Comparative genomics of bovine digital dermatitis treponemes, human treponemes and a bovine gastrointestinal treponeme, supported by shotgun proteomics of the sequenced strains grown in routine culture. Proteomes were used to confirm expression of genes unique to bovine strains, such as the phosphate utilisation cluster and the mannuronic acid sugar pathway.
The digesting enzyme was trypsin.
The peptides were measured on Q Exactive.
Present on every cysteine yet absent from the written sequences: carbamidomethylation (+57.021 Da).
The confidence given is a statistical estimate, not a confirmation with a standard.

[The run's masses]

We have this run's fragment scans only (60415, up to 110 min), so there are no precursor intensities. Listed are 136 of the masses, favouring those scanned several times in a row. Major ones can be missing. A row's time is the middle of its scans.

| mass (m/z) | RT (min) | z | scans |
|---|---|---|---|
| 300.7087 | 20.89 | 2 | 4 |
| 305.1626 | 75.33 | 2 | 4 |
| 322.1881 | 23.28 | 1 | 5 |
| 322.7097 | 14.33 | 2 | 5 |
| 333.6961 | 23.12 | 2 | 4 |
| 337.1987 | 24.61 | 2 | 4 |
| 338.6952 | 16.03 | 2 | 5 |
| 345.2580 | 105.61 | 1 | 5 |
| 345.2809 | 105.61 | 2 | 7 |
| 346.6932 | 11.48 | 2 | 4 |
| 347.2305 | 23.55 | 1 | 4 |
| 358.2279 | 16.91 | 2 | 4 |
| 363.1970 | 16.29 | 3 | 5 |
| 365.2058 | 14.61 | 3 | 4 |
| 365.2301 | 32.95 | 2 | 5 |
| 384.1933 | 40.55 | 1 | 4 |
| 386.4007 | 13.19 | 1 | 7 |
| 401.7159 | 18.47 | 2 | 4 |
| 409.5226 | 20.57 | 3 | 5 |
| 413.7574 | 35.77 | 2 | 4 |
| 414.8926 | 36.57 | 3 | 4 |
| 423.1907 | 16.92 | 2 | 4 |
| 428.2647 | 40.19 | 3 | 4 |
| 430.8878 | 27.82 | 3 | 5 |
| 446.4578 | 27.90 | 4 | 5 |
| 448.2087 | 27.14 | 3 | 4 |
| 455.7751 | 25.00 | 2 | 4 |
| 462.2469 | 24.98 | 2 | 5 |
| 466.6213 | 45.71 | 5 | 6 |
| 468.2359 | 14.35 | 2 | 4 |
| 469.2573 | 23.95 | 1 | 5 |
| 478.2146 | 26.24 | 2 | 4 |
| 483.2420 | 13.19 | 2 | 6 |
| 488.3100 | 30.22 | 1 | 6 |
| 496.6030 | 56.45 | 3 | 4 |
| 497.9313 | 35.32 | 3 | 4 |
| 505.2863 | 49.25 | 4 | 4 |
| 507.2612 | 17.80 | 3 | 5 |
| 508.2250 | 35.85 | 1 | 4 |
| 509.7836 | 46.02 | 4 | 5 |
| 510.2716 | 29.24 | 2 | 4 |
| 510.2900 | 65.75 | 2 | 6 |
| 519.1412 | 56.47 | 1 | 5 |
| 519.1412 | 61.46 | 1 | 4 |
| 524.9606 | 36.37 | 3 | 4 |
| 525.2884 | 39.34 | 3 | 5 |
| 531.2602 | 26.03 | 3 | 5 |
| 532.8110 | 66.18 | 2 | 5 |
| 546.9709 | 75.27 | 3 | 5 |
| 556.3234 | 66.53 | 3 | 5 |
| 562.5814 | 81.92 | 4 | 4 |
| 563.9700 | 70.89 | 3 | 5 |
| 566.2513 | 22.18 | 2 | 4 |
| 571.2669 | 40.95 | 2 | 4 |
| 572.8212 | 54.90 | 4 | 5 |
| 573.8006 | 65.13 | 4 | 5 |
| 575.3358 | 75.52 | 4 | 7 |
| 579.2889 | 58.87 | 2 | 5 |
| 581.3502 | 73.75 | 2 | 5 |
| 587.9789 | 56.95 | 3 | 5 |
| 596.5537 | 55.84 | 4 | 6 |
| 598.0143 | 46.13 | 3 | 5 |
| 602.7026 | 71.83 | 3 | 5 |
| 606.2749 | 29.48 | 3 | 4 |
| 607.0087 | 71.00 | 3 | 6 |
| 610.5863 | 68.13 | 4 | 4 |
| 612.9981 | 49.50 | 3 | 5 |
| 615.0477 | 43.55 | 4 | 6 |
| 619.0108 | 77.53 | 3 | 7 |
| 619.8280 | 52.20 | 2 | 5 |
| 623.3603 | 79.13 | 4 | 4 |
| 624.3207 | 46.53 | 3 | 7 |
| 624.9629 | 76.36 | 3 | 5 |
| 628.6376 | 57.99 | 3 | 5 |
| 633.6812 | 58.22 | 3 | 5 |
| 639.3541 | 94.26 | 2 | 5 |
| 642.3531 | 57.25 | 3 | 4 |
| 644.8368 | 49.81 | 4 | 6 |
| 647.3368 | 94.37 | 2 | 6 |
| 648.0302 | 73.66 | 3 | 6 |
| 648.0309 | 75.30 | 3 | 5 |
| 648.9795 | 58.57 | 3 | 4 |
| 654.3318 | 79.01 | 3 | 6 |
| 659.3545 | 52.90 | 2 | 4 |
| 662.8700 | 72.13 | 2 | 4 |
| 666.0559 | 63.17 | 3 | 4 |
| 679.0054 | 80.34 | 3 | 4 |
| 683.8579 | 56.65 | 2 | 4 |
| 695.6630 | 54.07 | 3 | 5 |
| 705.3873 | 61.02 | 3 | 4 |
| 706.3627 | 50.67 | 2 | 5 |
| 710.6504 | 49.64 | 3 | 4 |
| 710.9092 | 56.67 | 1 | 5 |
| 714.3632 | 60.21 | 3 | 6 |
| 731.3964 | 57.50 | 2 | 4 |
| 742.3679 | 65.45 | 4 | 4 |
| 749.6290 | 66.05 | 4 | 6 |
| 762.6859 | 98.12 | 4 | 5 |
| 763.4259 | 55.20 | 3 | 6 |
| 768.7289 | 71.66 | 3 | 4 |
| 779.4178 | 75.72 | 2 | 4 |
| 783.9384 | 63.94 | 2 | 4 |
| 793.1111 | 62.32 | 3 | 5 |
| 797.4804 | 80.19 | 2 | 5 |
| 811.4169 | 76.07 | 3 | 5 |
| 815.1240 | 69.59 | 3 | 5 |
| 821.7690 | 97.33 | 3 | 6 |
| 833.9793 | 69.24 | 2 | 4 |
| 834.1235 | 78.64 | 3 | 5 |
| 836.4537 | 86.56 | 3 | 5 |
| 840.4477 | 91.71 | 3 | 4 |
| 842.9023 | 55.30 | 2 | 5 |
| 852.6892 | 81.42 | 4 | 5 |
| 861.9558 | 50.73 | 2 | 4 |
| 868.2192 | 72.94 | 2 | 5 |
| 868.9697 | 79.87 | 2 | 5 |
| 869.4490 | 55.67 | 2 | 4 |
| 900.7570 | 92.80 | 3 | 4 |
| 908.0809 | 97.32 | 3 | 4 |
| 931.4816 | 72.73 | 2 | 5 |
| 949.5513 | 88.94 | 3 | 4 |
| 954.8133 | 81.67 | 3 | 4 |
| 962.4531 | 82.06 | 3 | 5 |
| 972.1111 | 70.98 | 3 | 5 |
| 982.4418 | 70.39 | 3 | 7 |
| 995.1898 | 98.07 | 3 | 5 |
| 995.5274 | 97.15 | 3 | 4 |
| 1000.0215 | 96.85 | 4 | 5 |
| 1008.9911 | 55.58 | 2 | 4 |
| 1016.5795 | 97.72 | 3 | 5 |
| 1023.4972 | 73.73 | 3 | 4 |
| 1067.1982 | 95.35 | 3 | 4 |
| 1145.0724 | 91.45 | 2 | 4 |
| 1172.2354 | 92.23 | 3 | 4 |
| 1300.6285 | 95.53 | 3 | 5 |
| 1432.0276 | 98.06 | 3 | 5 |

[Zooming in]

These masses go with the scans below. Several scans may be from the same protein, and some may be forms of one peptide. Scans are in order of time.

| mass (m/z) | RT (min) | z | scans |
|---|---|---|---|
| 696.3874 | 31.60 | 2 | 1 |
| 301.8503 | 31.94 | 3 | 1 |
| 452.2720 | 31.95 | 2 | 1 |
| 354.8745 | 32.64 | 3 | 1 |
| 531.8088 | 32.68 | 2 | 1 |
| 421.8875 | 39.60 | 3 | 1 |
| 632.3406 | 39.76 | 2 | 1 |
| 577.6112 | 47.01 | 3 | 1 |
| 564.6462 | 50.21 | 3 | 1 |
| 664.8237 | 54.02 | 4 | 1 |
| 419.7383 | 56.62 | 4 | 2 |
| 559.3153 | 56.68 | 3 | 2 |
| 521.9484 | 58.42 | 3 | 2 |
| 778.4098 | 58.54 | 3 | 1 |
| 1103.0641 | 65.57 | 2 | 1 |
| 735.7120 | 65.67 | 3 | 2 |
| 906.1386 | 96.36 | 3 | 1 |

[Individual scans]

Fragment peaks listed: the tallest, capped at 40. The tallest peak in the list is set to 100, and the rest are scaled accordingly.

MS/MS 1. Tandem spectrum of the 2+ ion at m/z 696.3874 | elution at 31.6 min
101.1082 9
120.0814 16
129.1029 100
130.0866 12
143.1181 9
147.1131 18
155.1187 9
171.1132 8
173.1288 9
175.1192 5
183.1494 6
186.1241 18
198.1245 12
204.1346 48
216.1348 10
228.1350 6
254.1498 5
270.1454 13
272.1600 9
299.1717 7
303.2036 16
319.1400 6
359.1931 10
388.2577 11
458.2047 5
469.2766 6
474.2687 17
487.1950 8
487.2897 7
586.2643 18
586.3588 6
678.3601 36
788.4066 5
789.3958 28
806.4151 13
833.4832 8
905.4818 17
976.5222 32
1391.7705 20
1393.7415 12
Peak assignments:
147.1131 y1 +K
204.1346 y2 +G
303.2036 y3 +V
474.2687 y5 +GN
678.3601 y7 +GF
806.4151 y8 +Q
905.4818 y9 +V
976.5222 y10 +A
216.1348 b2 +KS
487.2897 b5 +TVA
586.3588 b6 +V
129.1029 y1-H2O
130.0866 y1-NH3
186.1241 y2-H2O
789.3958 y8-NH3
198.1245 b2-H2O
299.1717 b3-H2O
469.2766 b5-H2O
101.1082 a1
1391.7705 parent
143.1181 int(VA-CO)
171.1132 int(VA)
228.1350 int(VQ)
254.1498 int(TVA-H2O)
272.1600 int(TVA)
319.1400 int(FGN)
359.1931 int(STVA)
120.0814 F immonium
Rank 1: KSTVAVQGFGNVGK (confidence 99%)
From: Glutamate dehydrogenase (gluD, A0A0B7GUB4, Treponema phagedenis)

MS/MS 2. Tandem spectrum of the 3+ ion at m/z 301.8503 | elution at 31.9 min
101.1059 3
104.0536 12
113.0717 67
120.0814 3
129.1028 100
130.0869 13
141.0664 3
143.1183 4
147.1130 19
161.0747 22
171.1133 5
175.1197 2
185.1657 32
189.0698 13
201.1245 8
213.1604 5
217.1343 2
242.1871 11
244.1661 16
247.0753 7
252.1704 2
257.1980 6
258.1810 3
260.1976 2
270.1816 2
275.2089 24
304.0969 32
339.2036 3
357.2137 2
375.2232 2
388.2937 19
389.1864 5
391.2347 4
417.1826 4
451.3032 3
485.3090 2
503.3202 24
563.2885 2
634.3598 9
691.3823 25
Peak assignments:
147.1130 y1 +K
275.2089 y2 +K
388.2937 y3 +L
503.3202 y4 +D
634.3598 y5 +M
691.3823 y6 +G
213.1604 b2 +VL
270.1816 b3 +G
129.1028 y1-H2O
130.0869 y1-NH3
257.1980 y2-H2O
258.1810 y2-NH3
485.3090 y4-H2O
252.1704 b3-H2O
185.1657 a2
242.1871 a3
304.0969 int(GMD)
357.2137 int(DLK)
417.1826 int(LGMD)
104.0536 M immonium
Rank 1: VLGMDLKK (confidence 99%)
From: Glutamate dehydrogenase (gluD, A0A0B7GUB4, Treponema phagedenis)

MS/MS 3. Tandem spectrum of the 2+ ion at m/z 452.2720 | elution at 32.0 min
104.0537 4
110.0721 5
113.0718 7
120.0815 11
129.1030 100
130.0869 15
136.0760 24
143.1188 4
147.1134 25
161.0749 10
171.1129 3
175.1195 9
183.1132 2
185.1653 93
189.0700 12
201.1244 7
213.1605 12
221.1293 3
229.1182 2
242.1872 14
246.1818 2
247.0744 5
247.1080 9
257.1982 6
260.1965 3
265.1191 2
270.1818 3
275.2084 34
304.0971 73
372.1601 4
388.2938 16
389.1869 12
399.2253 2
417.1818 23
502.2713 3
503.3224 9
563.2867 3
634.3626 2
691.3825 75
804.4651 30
The same neutral mass as scan 2, at another charge and at about the same time. Shared peaks include scan 2's b2, b3, y1, y2, y3, y4, y5 and y6.
Peak assignments:
147.1134 y1 +K
275.2084 y2 +K
388.2938 y3 +L
503.3224 y4 +D
634.3626 y5 +M
691.3825 y6 +G
804.4651 y7 +L
213.1605 b2 +VL
270.1818 b3 +G
129.1030 y1-H2O
130.0869 y1-NH3
257.1982 y2-H2O
185.1653 a2
242.1872 a3
143.1188 int(LG-CO)
161.0749 int(GM-CO)
171.1129 int(LG)
189.0700 int(GM)
201.1244 int(DL-CO)
229.1182 int(DL)
247.0744 int(MD)
304.0971 int(GMD)
417.1818 int(LGMD)
104.0537 M immonium
Rank 1: VLGMDLKK (confidence 99%)
From: Glutamate dehydrogenase (gluD, A0A0B7GUB4, Treponema phagedenis)

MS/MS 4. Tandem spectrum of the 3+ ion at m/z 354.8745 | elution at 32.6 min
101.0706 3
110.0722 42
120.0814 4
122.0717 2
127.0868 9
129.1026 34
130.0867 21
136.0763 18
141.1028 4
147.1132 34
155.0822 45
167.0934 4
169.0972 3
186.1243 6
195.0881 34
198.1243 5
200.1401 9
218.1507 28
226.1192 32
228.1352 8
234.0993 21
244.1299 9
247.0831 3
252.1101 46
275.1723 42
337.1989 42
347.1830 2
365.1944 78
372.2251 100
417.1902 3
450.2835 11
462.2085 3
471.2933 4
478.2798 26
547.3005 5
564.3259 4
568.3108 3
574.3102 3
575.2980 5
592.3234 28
Peak assignments:
147.1132 y1 +K
218.1507 y2 +A
275.1723 y3 +G
372.2251 y4 +P
471.2933 y5 +V
195.0881 b2 +HG
252.1101 b3 +G
365.1944 b4 +L
478.2798 b5 +L
592.3234 b6 +N
129.1026 y1-H2O
130.0867 y1-NH3
200.1401 y2-H2O
568.3108 y6-NH3
234.0993 b3-H2O
347.1830 b4-H2O
574.3102 b6-H2O
575.2980 b6-NH3
167.0934 a2
337.1989 a4
450.2835 a5
564.3259 a6
127.0868 int(PG-CO)
155.0822 int(PG)
226.1192 int(PGA)
228.1352 int(LN)
110.0722 H immonium
Rank 1: HGGLLNVPGAK (confidence 99%)
From: Glutamate dehydrogenase (gluD, A0A0B7GUB4, Treponema phagedenis)

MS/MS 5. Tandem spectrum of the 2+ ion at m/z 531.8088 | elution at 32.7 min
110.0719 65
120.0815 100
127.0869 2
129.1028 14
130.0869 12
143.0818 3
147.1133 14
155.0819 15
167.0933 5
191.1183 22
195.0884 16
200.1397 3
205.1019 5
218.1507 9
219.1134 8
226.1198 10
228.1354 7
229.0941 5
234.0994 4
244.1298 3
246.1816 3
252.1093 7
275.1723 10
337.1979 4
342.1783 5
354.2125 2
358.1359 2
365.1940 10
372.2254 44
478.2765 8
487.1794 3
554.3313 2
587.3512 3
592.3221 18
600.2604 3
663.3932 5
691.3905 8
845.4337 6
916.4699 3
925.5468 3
Same neutral mass as scan 4, in a different charge state and at about the same time. Shared peaks include scan 4's b3, b4, b5, b6, y1, y2, y3 and y4.
Peak assignments:
147.1133 y1 +K
218.1507 y2 +A
275.1723 y3 +G
372.2254 y4 +P
925.5468 y10
195.0884 b2 +HG
252.1093 b3 +G
365.1940 b4 +L
478.2765 b5 +L
592.3221 b6 +N
691.3905 b7 +V
129.1028 y1-H2O
130.0869 y1-NH3
200.1397 y2-H2O
354.2125 y4-H2O
234.0994 b3-H2O
167.0933 a2
337.1979 a4
663.3932 a7
127.0869 int(PG-CO)
155.0819 int(PG)
226.1198 int(PGA)
228.1354 int(LN)
110.0719 H immonium
Rank 1: HGGLLNVPGAK (confidence 99%)
From: Glutamate dehydrogenase (gluD, A0A0B7GUB4, Treponema phagedenis)

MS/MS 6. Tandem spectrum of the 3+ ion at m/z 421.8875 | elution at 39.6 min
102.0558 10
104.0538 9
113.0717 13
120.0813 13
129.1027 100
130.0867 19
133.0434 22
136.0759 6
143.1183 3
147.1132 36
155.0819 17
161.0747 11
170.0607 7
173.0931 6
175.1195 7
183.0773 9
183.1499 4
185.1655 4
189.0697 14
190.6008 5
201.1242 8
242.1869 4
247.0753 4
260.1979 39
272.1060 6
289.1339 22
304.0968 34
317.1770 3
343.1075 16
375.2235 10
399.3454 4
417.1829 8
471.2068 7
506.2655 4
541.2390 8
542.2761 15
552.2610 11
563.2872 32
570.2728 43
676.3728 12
Peak assignments:
147.1132 y1 +K
260.1979 y2 +L
375.2235 y3 +D
506.2655 y4 +M
563.2872 y5 +G
676.3728 y6 +L
129.1027 y1-H2O
130.0867 y1-NH3
242.1869 y2-H2O
183.0773 b2-H2O
343.1075 b3-H2O
471.2068 b4-H2O
570.2728 b5-H2O
102.0558 a1
173.0931 a2
161.0747 int(GM-CO)
189.0697 int(GM)
247.0753 int(MD)
289.1339 int(CK)
304.0968 int(GMD)
417.1829 int(LGMD)
104.0538 M immonium
133.0434 C(cam) immonium
Rank 1: EACKVLGMDLK (confidence 99%)
From: Glutamate dehydrogenase (gluD, A0A0B7GUB4, Treponema phagedenis)

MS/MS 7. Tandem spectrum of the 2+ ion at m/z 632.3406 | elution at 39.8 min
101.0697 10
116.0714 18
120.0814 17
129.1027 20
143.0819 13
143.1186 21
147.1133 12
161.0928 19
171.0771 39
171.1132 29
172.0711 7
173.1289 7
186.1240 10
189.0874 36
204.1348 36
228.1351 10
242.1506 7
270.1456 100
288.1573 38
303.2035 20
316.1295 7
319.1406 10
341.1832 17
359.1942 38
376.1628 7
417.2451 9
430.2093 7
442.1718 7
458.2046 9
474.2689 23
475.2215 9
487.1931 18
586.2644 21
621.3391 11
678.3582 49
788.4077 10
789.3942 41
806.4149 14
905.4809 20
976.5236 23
Compared with scan 1, the neutral mass is about 128.09 Da lighter. Recurring here: that scan's y1, y2, y3, y5, y7, y8, y9 and y10. Shifted by that mass: that scan's b5 to 359.1942 (b4 here).
Peak assignments:
147.1133 y1 +K
204.1348 y2 +G
303.2035 y3 +V
417.2451 y4 +N
474.2689 y5 +G
621.3391 y6 +F
678.3582 y7 +G
806.4149 y8 +Q
905.4809 y9 +V
976.5236 y10 +A
189.0874 b2 +ST
288.1573 b3 +V
359.1942 b4 +A
129.1027 y1-H2O
186.1240 y2-H2O
789.3942 y8-NH3
171.0771 b2-H2O
270.1456 b3-H2O
341.1832 b4-H2O
161.0928 a2
143.1186 int(VA-CO)
171.1132 int(VA)
172.0711 int(GN)
228.1351 int(VQ)
319.1406 int(FGN)
376.1628 int(GFGN)
101.0697 Q immonium
120.0814 F immonium
Rank 1: STVAVQGFGNVGK (confidence 99%)
From: Glutamate dehydrogenase (gluD, A0A0B7GUB4, Treponema phagedenis)

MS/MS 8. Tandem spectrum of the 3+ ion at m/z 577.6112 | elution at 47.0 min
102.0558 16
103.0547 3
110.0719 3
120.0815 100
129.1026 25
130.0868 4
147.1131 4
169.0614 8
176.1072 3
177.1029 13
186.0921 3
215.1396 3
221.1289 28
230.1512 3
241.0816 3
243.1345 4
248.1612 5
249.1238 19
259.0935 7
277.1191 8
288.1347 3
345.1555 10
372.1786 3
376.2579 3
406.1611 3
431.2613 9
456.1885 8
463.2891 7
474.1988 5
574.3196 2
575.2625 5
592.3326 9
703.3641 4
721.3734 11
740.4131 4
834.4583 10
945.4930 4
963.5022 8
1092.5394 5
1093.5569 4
Peak assignments:
147.1131 y1 +K
248.1612 y2 +T
376.2579 y3 +K
463.2891 y4 +S
592.3326 y5 +E
721.3734 y6 +E
834.4583 y7 +L
963.5022 y8 +E
1092.5394 y9 +E
129.1026 y1-H2O
130.0868 y1-NH3
230.1512 y2-H2O
574.3196 y5-H2O
703.3641 y6-H2O
945.4930 y8-H2O
169.0614 b2-H2O
474.1988 b5-H2O
102.0558 a1
215.1396 int(EL-CO)
221.1289 int(FT-CO)
241.0816 int(EE-H2O)
243.1345 int(EL)
249.1238 int(FT)
259.0935 int(EE)
277.1191 int(FE)
372.1786 int(EEL)
406.1611 int(FEE)
120.0815 F immonium
Rank 1: EGGFTFEELEESKTK (confidence 99%)
From: Glutamate dehydrogenase (gluD, A0A0B7GUB4, Treponema phagedenis)

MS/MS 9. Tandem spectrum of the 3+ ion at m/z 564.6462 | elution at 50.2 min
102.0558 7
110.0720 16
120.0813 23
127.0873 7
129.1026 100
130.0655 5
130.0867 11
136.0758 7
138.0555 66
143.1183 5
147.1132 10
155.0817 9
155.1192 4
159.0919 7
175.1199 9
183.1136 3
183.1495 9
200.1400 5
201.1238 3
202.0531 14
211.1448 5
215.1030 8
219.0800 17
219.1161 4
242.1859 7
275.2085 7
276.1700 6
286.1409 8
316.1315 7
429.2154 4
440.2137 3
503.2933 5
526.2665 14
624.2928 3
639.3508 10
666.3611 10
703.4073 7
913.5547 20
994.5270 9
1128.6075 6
Peak assignments:
147.1132 y1 +K
275.2085 y2 +K
913.5547 y7
219.0800 b2 +AM[Oxidation]
129.1026 y1-H2O
130.0867 y1-NH3
155.0817 b2-CH4SO
440.2137 b5-CH4SO
286.1409 int(VDA)
429.2154 int(IWE)
526.2665 int(PIWE)
639.3508 int(PIWEL)
102.0558 E immonium
120.0813 F immonium
159.0919 W immonium
Rank 1: AM[Oxidation]VDAFKPIWELKK (confidence 90%)
From: Glutamate dehydrogenase (gluD, A0A0B7GUB4, Treponema phagedenis)

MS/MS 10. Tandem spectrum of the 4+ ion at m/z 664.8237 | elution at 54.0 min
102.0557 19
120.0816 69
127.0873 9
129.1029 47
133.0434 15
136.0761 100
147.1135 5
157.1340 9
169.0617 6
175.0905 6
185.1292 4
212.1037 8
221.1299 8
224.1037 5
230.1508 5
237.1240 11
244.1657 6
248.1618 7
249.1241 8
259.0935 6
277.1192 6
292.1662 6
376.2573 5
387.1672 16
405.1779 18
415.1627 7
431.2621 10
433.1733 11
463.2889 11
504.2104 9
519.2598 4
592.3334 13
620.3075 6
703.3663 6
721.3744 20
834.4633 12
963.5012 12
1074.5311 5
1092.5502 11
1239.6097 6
Compared with scan 8, the neutral mass is about 925.45 Da heavier. The peaks in common include scan 8's y2, y3, y4, y5, y6, y7, y8 and y9.
Peak assignments:
147.1135 y1 +K
248.1618 y2 +T
376.2573 y3 +K
463.2889 y4 +S
592.3334 y5 +E
721.3744 y6 +E
834.4633 y7 +L
963.5012 y8 +E
1092.5502 y9 +E
1239.6097 y10 +F
620.3075 y10^2
129.1029 y1-H2O
230.1508 y2-H2O
703.3663 y6-H2O
1074.5311 y9-H2O
169.0617 b2-H2O
433.1733 b4-H2O
504.2104 b5-H2O
519.2598 b9-H2O^2
102.0557 a1
157.1340 int(AI-CO)
185.1292 int(AI)
221.1299 int(FT-CO)
249.1241 int(FT)
259.0935 int(EE)
277.1192 int(FE)
292.1662 int(YK)
120.0816 F immonium
136.0761 Y immonium
Rank 1: EGTYAIYKEGGFTFEELEESKTK (confidence 90%)
From: Glutamate dehydrogenase (gluD, A0A0B7GUB4, Treponema phagedenis)

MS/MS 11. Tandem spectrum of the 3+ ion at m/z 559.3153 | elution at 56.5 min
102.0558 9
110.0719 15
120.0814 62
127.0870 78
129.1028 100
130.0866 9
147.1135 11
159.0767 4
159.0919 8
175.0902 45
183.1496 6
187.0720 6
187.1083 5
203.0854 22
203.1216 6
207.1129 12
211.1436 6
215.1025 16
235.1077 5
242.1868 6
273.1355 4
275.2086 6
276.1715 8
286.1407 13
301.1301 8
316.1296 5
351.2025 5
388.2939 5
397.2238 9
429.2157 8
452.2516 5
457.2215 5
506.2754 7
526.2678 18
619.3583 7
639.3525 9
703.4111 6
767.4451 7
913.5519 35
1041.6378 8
Relative to scan 9, the neutral mass is about 15.99 Da lighter. Shared peaks include scan 9's y1, y2 and y7. Shifted by that mass: scan 9's b2 to 203.0854.
Peak assignments:
147.1135 y1 +K
275.2086 y2 +K
388.2939 y3 +L
703.4111 y5 +WE
913.5519 y7 +PI
1041.6378 y8 +K
203.0854 b2 +AM
129.1028 y1-H2O
130.0866 y1-NH3
175.0902 a2
286.1407 int(VDA)
397.2238 int(PIW)
429.2157 int(IWE)
526.2678 int(PIWE)
639.3525 int(PIWEL)
767.4451 int(PIWELK)
102.0558 E immonium
120.0814 F immonium
159.0919 W immonium
Rank 1: AMVDAFKPIWELKK (confidence 99%)
From: Glutamate dehydrogenase (gluD, A0A0B7GUB4, Treponema phagedenis)

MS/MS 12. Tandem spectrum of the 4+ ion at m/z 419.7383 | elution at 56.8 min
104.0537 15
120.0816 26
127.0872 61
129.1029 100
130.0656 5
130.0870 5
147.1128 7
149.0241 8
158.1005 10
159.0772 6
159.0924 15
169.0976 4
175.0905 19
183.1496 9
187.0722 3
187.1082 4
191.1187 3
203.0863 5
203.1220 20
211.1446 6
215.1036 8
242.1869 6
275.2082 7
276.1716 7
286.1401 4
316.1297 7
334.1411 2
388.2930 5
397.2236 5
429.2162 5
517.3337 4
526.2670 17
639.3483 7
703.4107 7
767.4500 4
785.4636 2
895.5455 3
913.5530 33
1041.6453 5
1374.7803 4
The same neutral mass as scan 11, at another charge and at about the same time. Shared peaks include that scan's b2, y1, y2, y3, y5, y7 and y8.
Peak assignments:
147.1128 y1 +K
275.2082 y2 +K
388.2930 y3 +L
517.3337 y4 +E
703.4107 y5 +W
913.5530 y7 +PI
1041.6453 y8 +K
1374.7803 y11 +DAF
203.0863 b2 +AM
129.1029 y1-H2O
130.0870 y1-NH3
895.5455 y7-H2O
175.0905 a2
286.1401 int(VDA)
334.1411 int(DAF)
397.2236 int(PIW)
429.2162 int(IWE)
526.2670 int(PIWE)
639.3483 int(PIWEL)
767.4500 int(PIWELK)
104.0537 M immonium
120.0816 F immonium
159.0924 W immonium
Rank 1: AMVDAFKPIWELKK (confidence 99%)
From: Glutamate dehydrogenase (gluD, A0A0B7GUB4, Treponema phagedenis)

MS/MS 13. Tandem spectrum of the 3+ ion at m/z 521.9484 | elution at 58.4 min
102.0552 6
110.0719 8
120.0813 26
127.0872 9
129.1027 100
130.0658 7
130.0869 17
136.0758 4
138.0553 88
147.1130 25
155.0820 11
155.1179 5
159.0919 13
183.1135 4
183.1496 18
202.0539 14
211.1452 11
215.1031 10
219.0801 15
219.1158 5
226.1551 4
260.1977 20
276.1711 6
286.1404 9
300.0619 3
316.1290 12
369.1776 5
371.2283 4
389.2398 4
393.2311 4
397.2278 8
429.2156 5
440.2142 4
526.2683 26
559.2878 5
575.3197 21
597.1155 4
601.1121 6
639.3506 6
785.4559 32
Relative to scan 9, the neutral mass is about 128.09 Da lighter. Shared peaks include scan 9's b2 and y1. Shifted by that mass: that scan's y7 to 785.4559 (y6 here).
Peak assignments:
147.1130 y1 +K
260.1977 y2 +L
389.2398 y3 +E
575.3197 y4 +W
785.4559 y6 +PI
393.2311 y6^2
219.0801 b2 +AM[Oxidation]
129.1027 y1-H2O
130.0869 y1-NH3
371.2283 y3-H2O
155.0820 b2-CH4SO
369.1776 b4-CH4SO
440.2142 b5-CH4SO
286.1404 int(VDA)
429.2156 int(IWE)
526.2683 int(PIWE)
639.3506 int(PIWEL)
102.0552 E immonium
120.0813 F immonium
159.0919 W immonium
Rank 1: AM[Oxidation]VDAFKPIWELK (confidence 99%)
From: Glutamate dehydrogenase (gluD, A0A0B7GUB4, Treponema phagedenis)

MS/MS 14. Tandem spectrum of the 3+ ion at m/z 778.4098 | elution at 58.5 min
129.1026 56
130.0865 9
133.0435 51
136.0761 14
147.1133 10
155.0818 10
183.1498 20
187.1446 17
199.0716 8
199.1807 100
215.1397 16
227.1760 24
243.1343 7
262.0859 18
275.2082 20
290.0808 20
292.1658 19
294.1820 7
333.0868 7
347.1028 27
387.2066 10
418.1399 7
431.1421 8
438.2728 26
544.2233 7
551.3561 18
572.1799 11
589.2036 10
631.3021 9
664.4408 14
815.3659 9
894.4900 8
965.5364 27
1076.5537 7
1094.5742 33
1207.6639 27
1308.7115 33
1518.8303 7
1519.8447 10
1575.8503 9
Peak assignments:
147.1133 y1 +K
275.2082 y2 +K
438.2728 y3 +Y
551.3561 y4 +L
664.4408 y5 +I
894.4900 y7 +DD
965.5364 y8 +A
1094.5742 y9 +E
1207.6639 y10 +L
1308.7115 y11 +T
1518.8303 y13 +PI
1575.8503 y14 +G
227.1760 b2 +LI
387.2066 b3 +C
815.3659 b8
129.1026 y1-H2O
130.0865 y1-NH3
1076.5537 y9-H2O
199.1807 a2
155.0818 int(GP)
187.1446 int(IT-CO)
215.1397 int(IT)
243.1343 int(LE)
262.0859 int(CE-CO)
290.0808 int(CE)
292.1658 int(YK)
347.1028 int(CEG)
418.1399 int(CEGA)
431.1421 int(EADD)
133.0435 C(cam) immonium
136.0761 Y immonium
1519.8447 y13 isotope
Rank 1: LICEGANGPITLEADDILYKK (confidence 99%)
From: Glutamate dehydrogenase (gluD, A0A0B7GUB4, Treponema phagedenis)

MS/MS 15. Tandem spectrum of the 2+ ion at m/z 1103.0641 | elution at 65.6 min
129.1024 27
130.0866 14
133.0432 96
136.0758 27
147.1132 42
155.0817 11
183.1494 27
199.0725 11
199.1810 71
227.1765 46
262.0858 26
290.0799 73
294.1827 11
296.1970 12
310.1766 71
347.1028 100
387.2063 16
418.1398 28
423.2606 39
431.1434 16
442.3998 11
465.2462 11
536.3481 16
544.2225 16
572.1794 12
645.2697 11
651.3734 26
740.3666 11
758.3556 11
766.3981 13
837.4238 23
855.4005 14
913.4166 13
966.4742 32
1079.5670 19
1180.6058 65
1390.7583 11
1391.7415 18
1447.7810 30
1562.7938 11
Compared with scan 14, this peptide measures about 128.09 Da lighter. The peaks in common include that scan's b2, b3 and y1. Shifted by that mass: scan 14's y3 to 310.1766 (y2 here), y4 to 423.2606 (y3 here), y5 to 536.3481 (y4 here), y7 to 766.3981 (y6 here), y8 to 837.4238 (y7 here).
Peak assignments:
147.1132 y1 +K
310.1766 y2 +Y
423.2606 y3 +L
536.3481 y4 +I
651.3734 y5 +D
766.3981 y6 +D
837.4238 y7 +A
966.4742 y8 +E
1079.5670 y9 +L
1180.6058 y10 +T
1390.7583 y12 +PI
1447.7810 y13 +G
227.1765 b2 +LI
387.2063 b3 +C
758.3556 b7
129.1024 y1-H2O
130.0866 y1-NH3
199.1810 a2
155.0817 int(GP)
262.0858 int(CE-CO)
290.0799 int(CE)
347.1028 int(CEG)
418.1398 int(CEGA)
431.1434 int(EADD)
133.0432 C(cam) immonium
136.0758 Y immonium
Rank 1: LICEGANGPITLEADDILYK (confidence 99%)
From: Glutamate dehydrogenase (gluD, A0A0B7GUB4, Treponema phagedenis)

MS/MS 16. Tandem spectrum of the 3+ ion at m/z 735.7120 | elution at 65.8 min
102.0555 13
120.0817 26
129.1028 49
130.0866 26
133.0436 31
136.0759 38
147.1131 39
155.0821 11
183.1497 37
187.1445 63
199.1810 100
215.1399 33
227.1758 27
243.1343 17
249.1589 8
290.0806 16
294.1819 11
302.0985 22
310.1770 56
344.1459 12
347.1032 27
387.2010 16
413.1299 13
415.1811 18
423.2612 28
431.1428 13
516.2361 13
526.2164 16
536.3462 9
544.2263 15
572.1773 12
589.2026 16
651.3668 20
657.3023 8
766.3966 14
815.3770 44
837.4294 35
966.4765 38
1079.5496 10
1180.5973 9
The same neutral mass as scan 15, at another charge and at about the same time. The peaks in common include that scan's y3, y4, y5, y6, y7, y8, y9 and y10.
Peak assignments:
147.1131 y1 +K
310.1770 y2 +Y
423.2612 y3 +L
536.3462 y4 +I
651.3668 y5 +D
766.3966 y6 +D
837.4294 y7 +A
966.4765 y8 +E
1079.5496 y9 +L
1180.5973 y10 +T
227.1758 b2 +LI
387.2010 b3 +C
815.3770 b8
129.1028 y1-H2O
130.0866 y1-NH3
199.1810 a2
155.0821 int(GP)
187.1445 int(IT-CO)
215.1399 int(IT)
243.1343 int(LE)
290.0806 int(CE)
302.0985 int(ADD)
344.1459 int(DDI)
347.1032 int(CEG)
415.1811 int(ADDI)
431.1428 int(EADD)
102.0555 E immonium
133.0436 C(cam) immonium
136.0759 Y immonium
Rank 1: LICEGANGPITLEADDILYK (confidence 99%)
From: Glutamate dehydrogenase (gluD, A0A0B7GUB4, Treponema phagedenis)

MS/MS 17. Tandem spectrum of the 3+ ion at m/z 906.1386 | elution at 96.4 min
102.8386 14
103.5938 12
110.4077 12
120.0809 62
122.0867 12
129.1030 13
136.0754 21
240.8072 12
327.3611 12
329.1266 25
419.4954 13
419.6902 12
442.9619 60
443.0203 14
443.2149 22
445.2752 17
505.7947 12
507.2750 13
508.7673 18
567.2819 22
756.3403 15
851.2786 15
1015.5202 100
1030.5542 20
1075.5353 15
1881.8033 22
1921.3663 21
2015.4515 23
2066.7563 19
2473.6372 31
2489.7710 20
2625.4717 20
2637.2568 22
Peak assignments:
445.2752 y4
1015.5202 y9
1075.5353 b9
129.1030 y1-H2O
122.0867 y2-NH3^2
329.1266 int(APC)
443.2149 int(LDVD)
120.0809 F immonium
Rank 1: LSLDEFWALDVDIIAPCALENAIK (confidence 60%)
From: Glutamate dehydrogenase (gluD, A0A0B7GUB4, Treponema phagedenis), if the peptide is right

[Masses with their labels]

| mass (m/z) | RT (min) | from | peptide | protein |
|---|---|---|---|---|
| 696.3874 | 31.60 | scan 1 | KSTVAVQGFGNVGK | gluD |
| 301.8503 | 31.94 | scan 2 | VLGMDLKK | gluD |
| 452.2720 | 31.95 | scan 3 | VLGMDLKK | gluD |
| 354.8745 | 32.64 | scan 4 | HGGLLNVPGAK | gluD |
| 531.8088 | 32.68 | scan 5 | HGGLLNVPGAK | gluD |
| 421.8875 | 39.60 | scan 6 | EACKVLGMDLK | gluD |
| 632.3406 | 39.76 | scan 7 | STVAVQGFGNVGK | gluD |
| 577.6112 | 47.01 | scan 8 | EGGFTFEELEESKTK | gluD |
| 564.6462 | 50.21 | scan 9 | AM[Oxidation]VDAFKPIWELKK | gluD |
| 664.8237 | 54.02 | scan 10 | EGTYAIYKEGGFTFEELEESKTK | gluD |
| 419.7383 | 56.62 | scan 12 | AMVDAFKPIWELKK | gluD |
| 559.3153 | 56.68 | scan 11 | AMVDAFKPIWELKK | gluD |
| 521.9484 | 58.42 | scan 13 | AM[Oxidation]VDAFKPIWELK | gluD |
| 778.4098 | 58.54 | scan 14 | LICEGANGPITLEADDILYKK | gluD |
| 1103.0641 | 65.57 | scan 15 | LICEGANGPITLEADDILYK | gluD |
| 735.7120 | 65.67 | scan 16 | LICEGANGPITLEADDILYK | gluD |
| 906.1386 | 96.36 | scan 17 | LSLDEFWALDVDIIAPCALENAIK (uncertain) | gluD, if the peptide is right |

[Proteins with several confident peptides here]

- Scans 1, 2, 3, 4, 5, 6, 7, 8, 9, 10, 11, 12, 13, 14, 15 and 16: 11 peptides of Glutamate dehydrogenase (gluD, A0A0B7GUB4, Treponema phagedenis). These scans cover residues 201-225, 248-281, 317-337 and 380-393 of its 421 residues. Scan 17 may belong here too.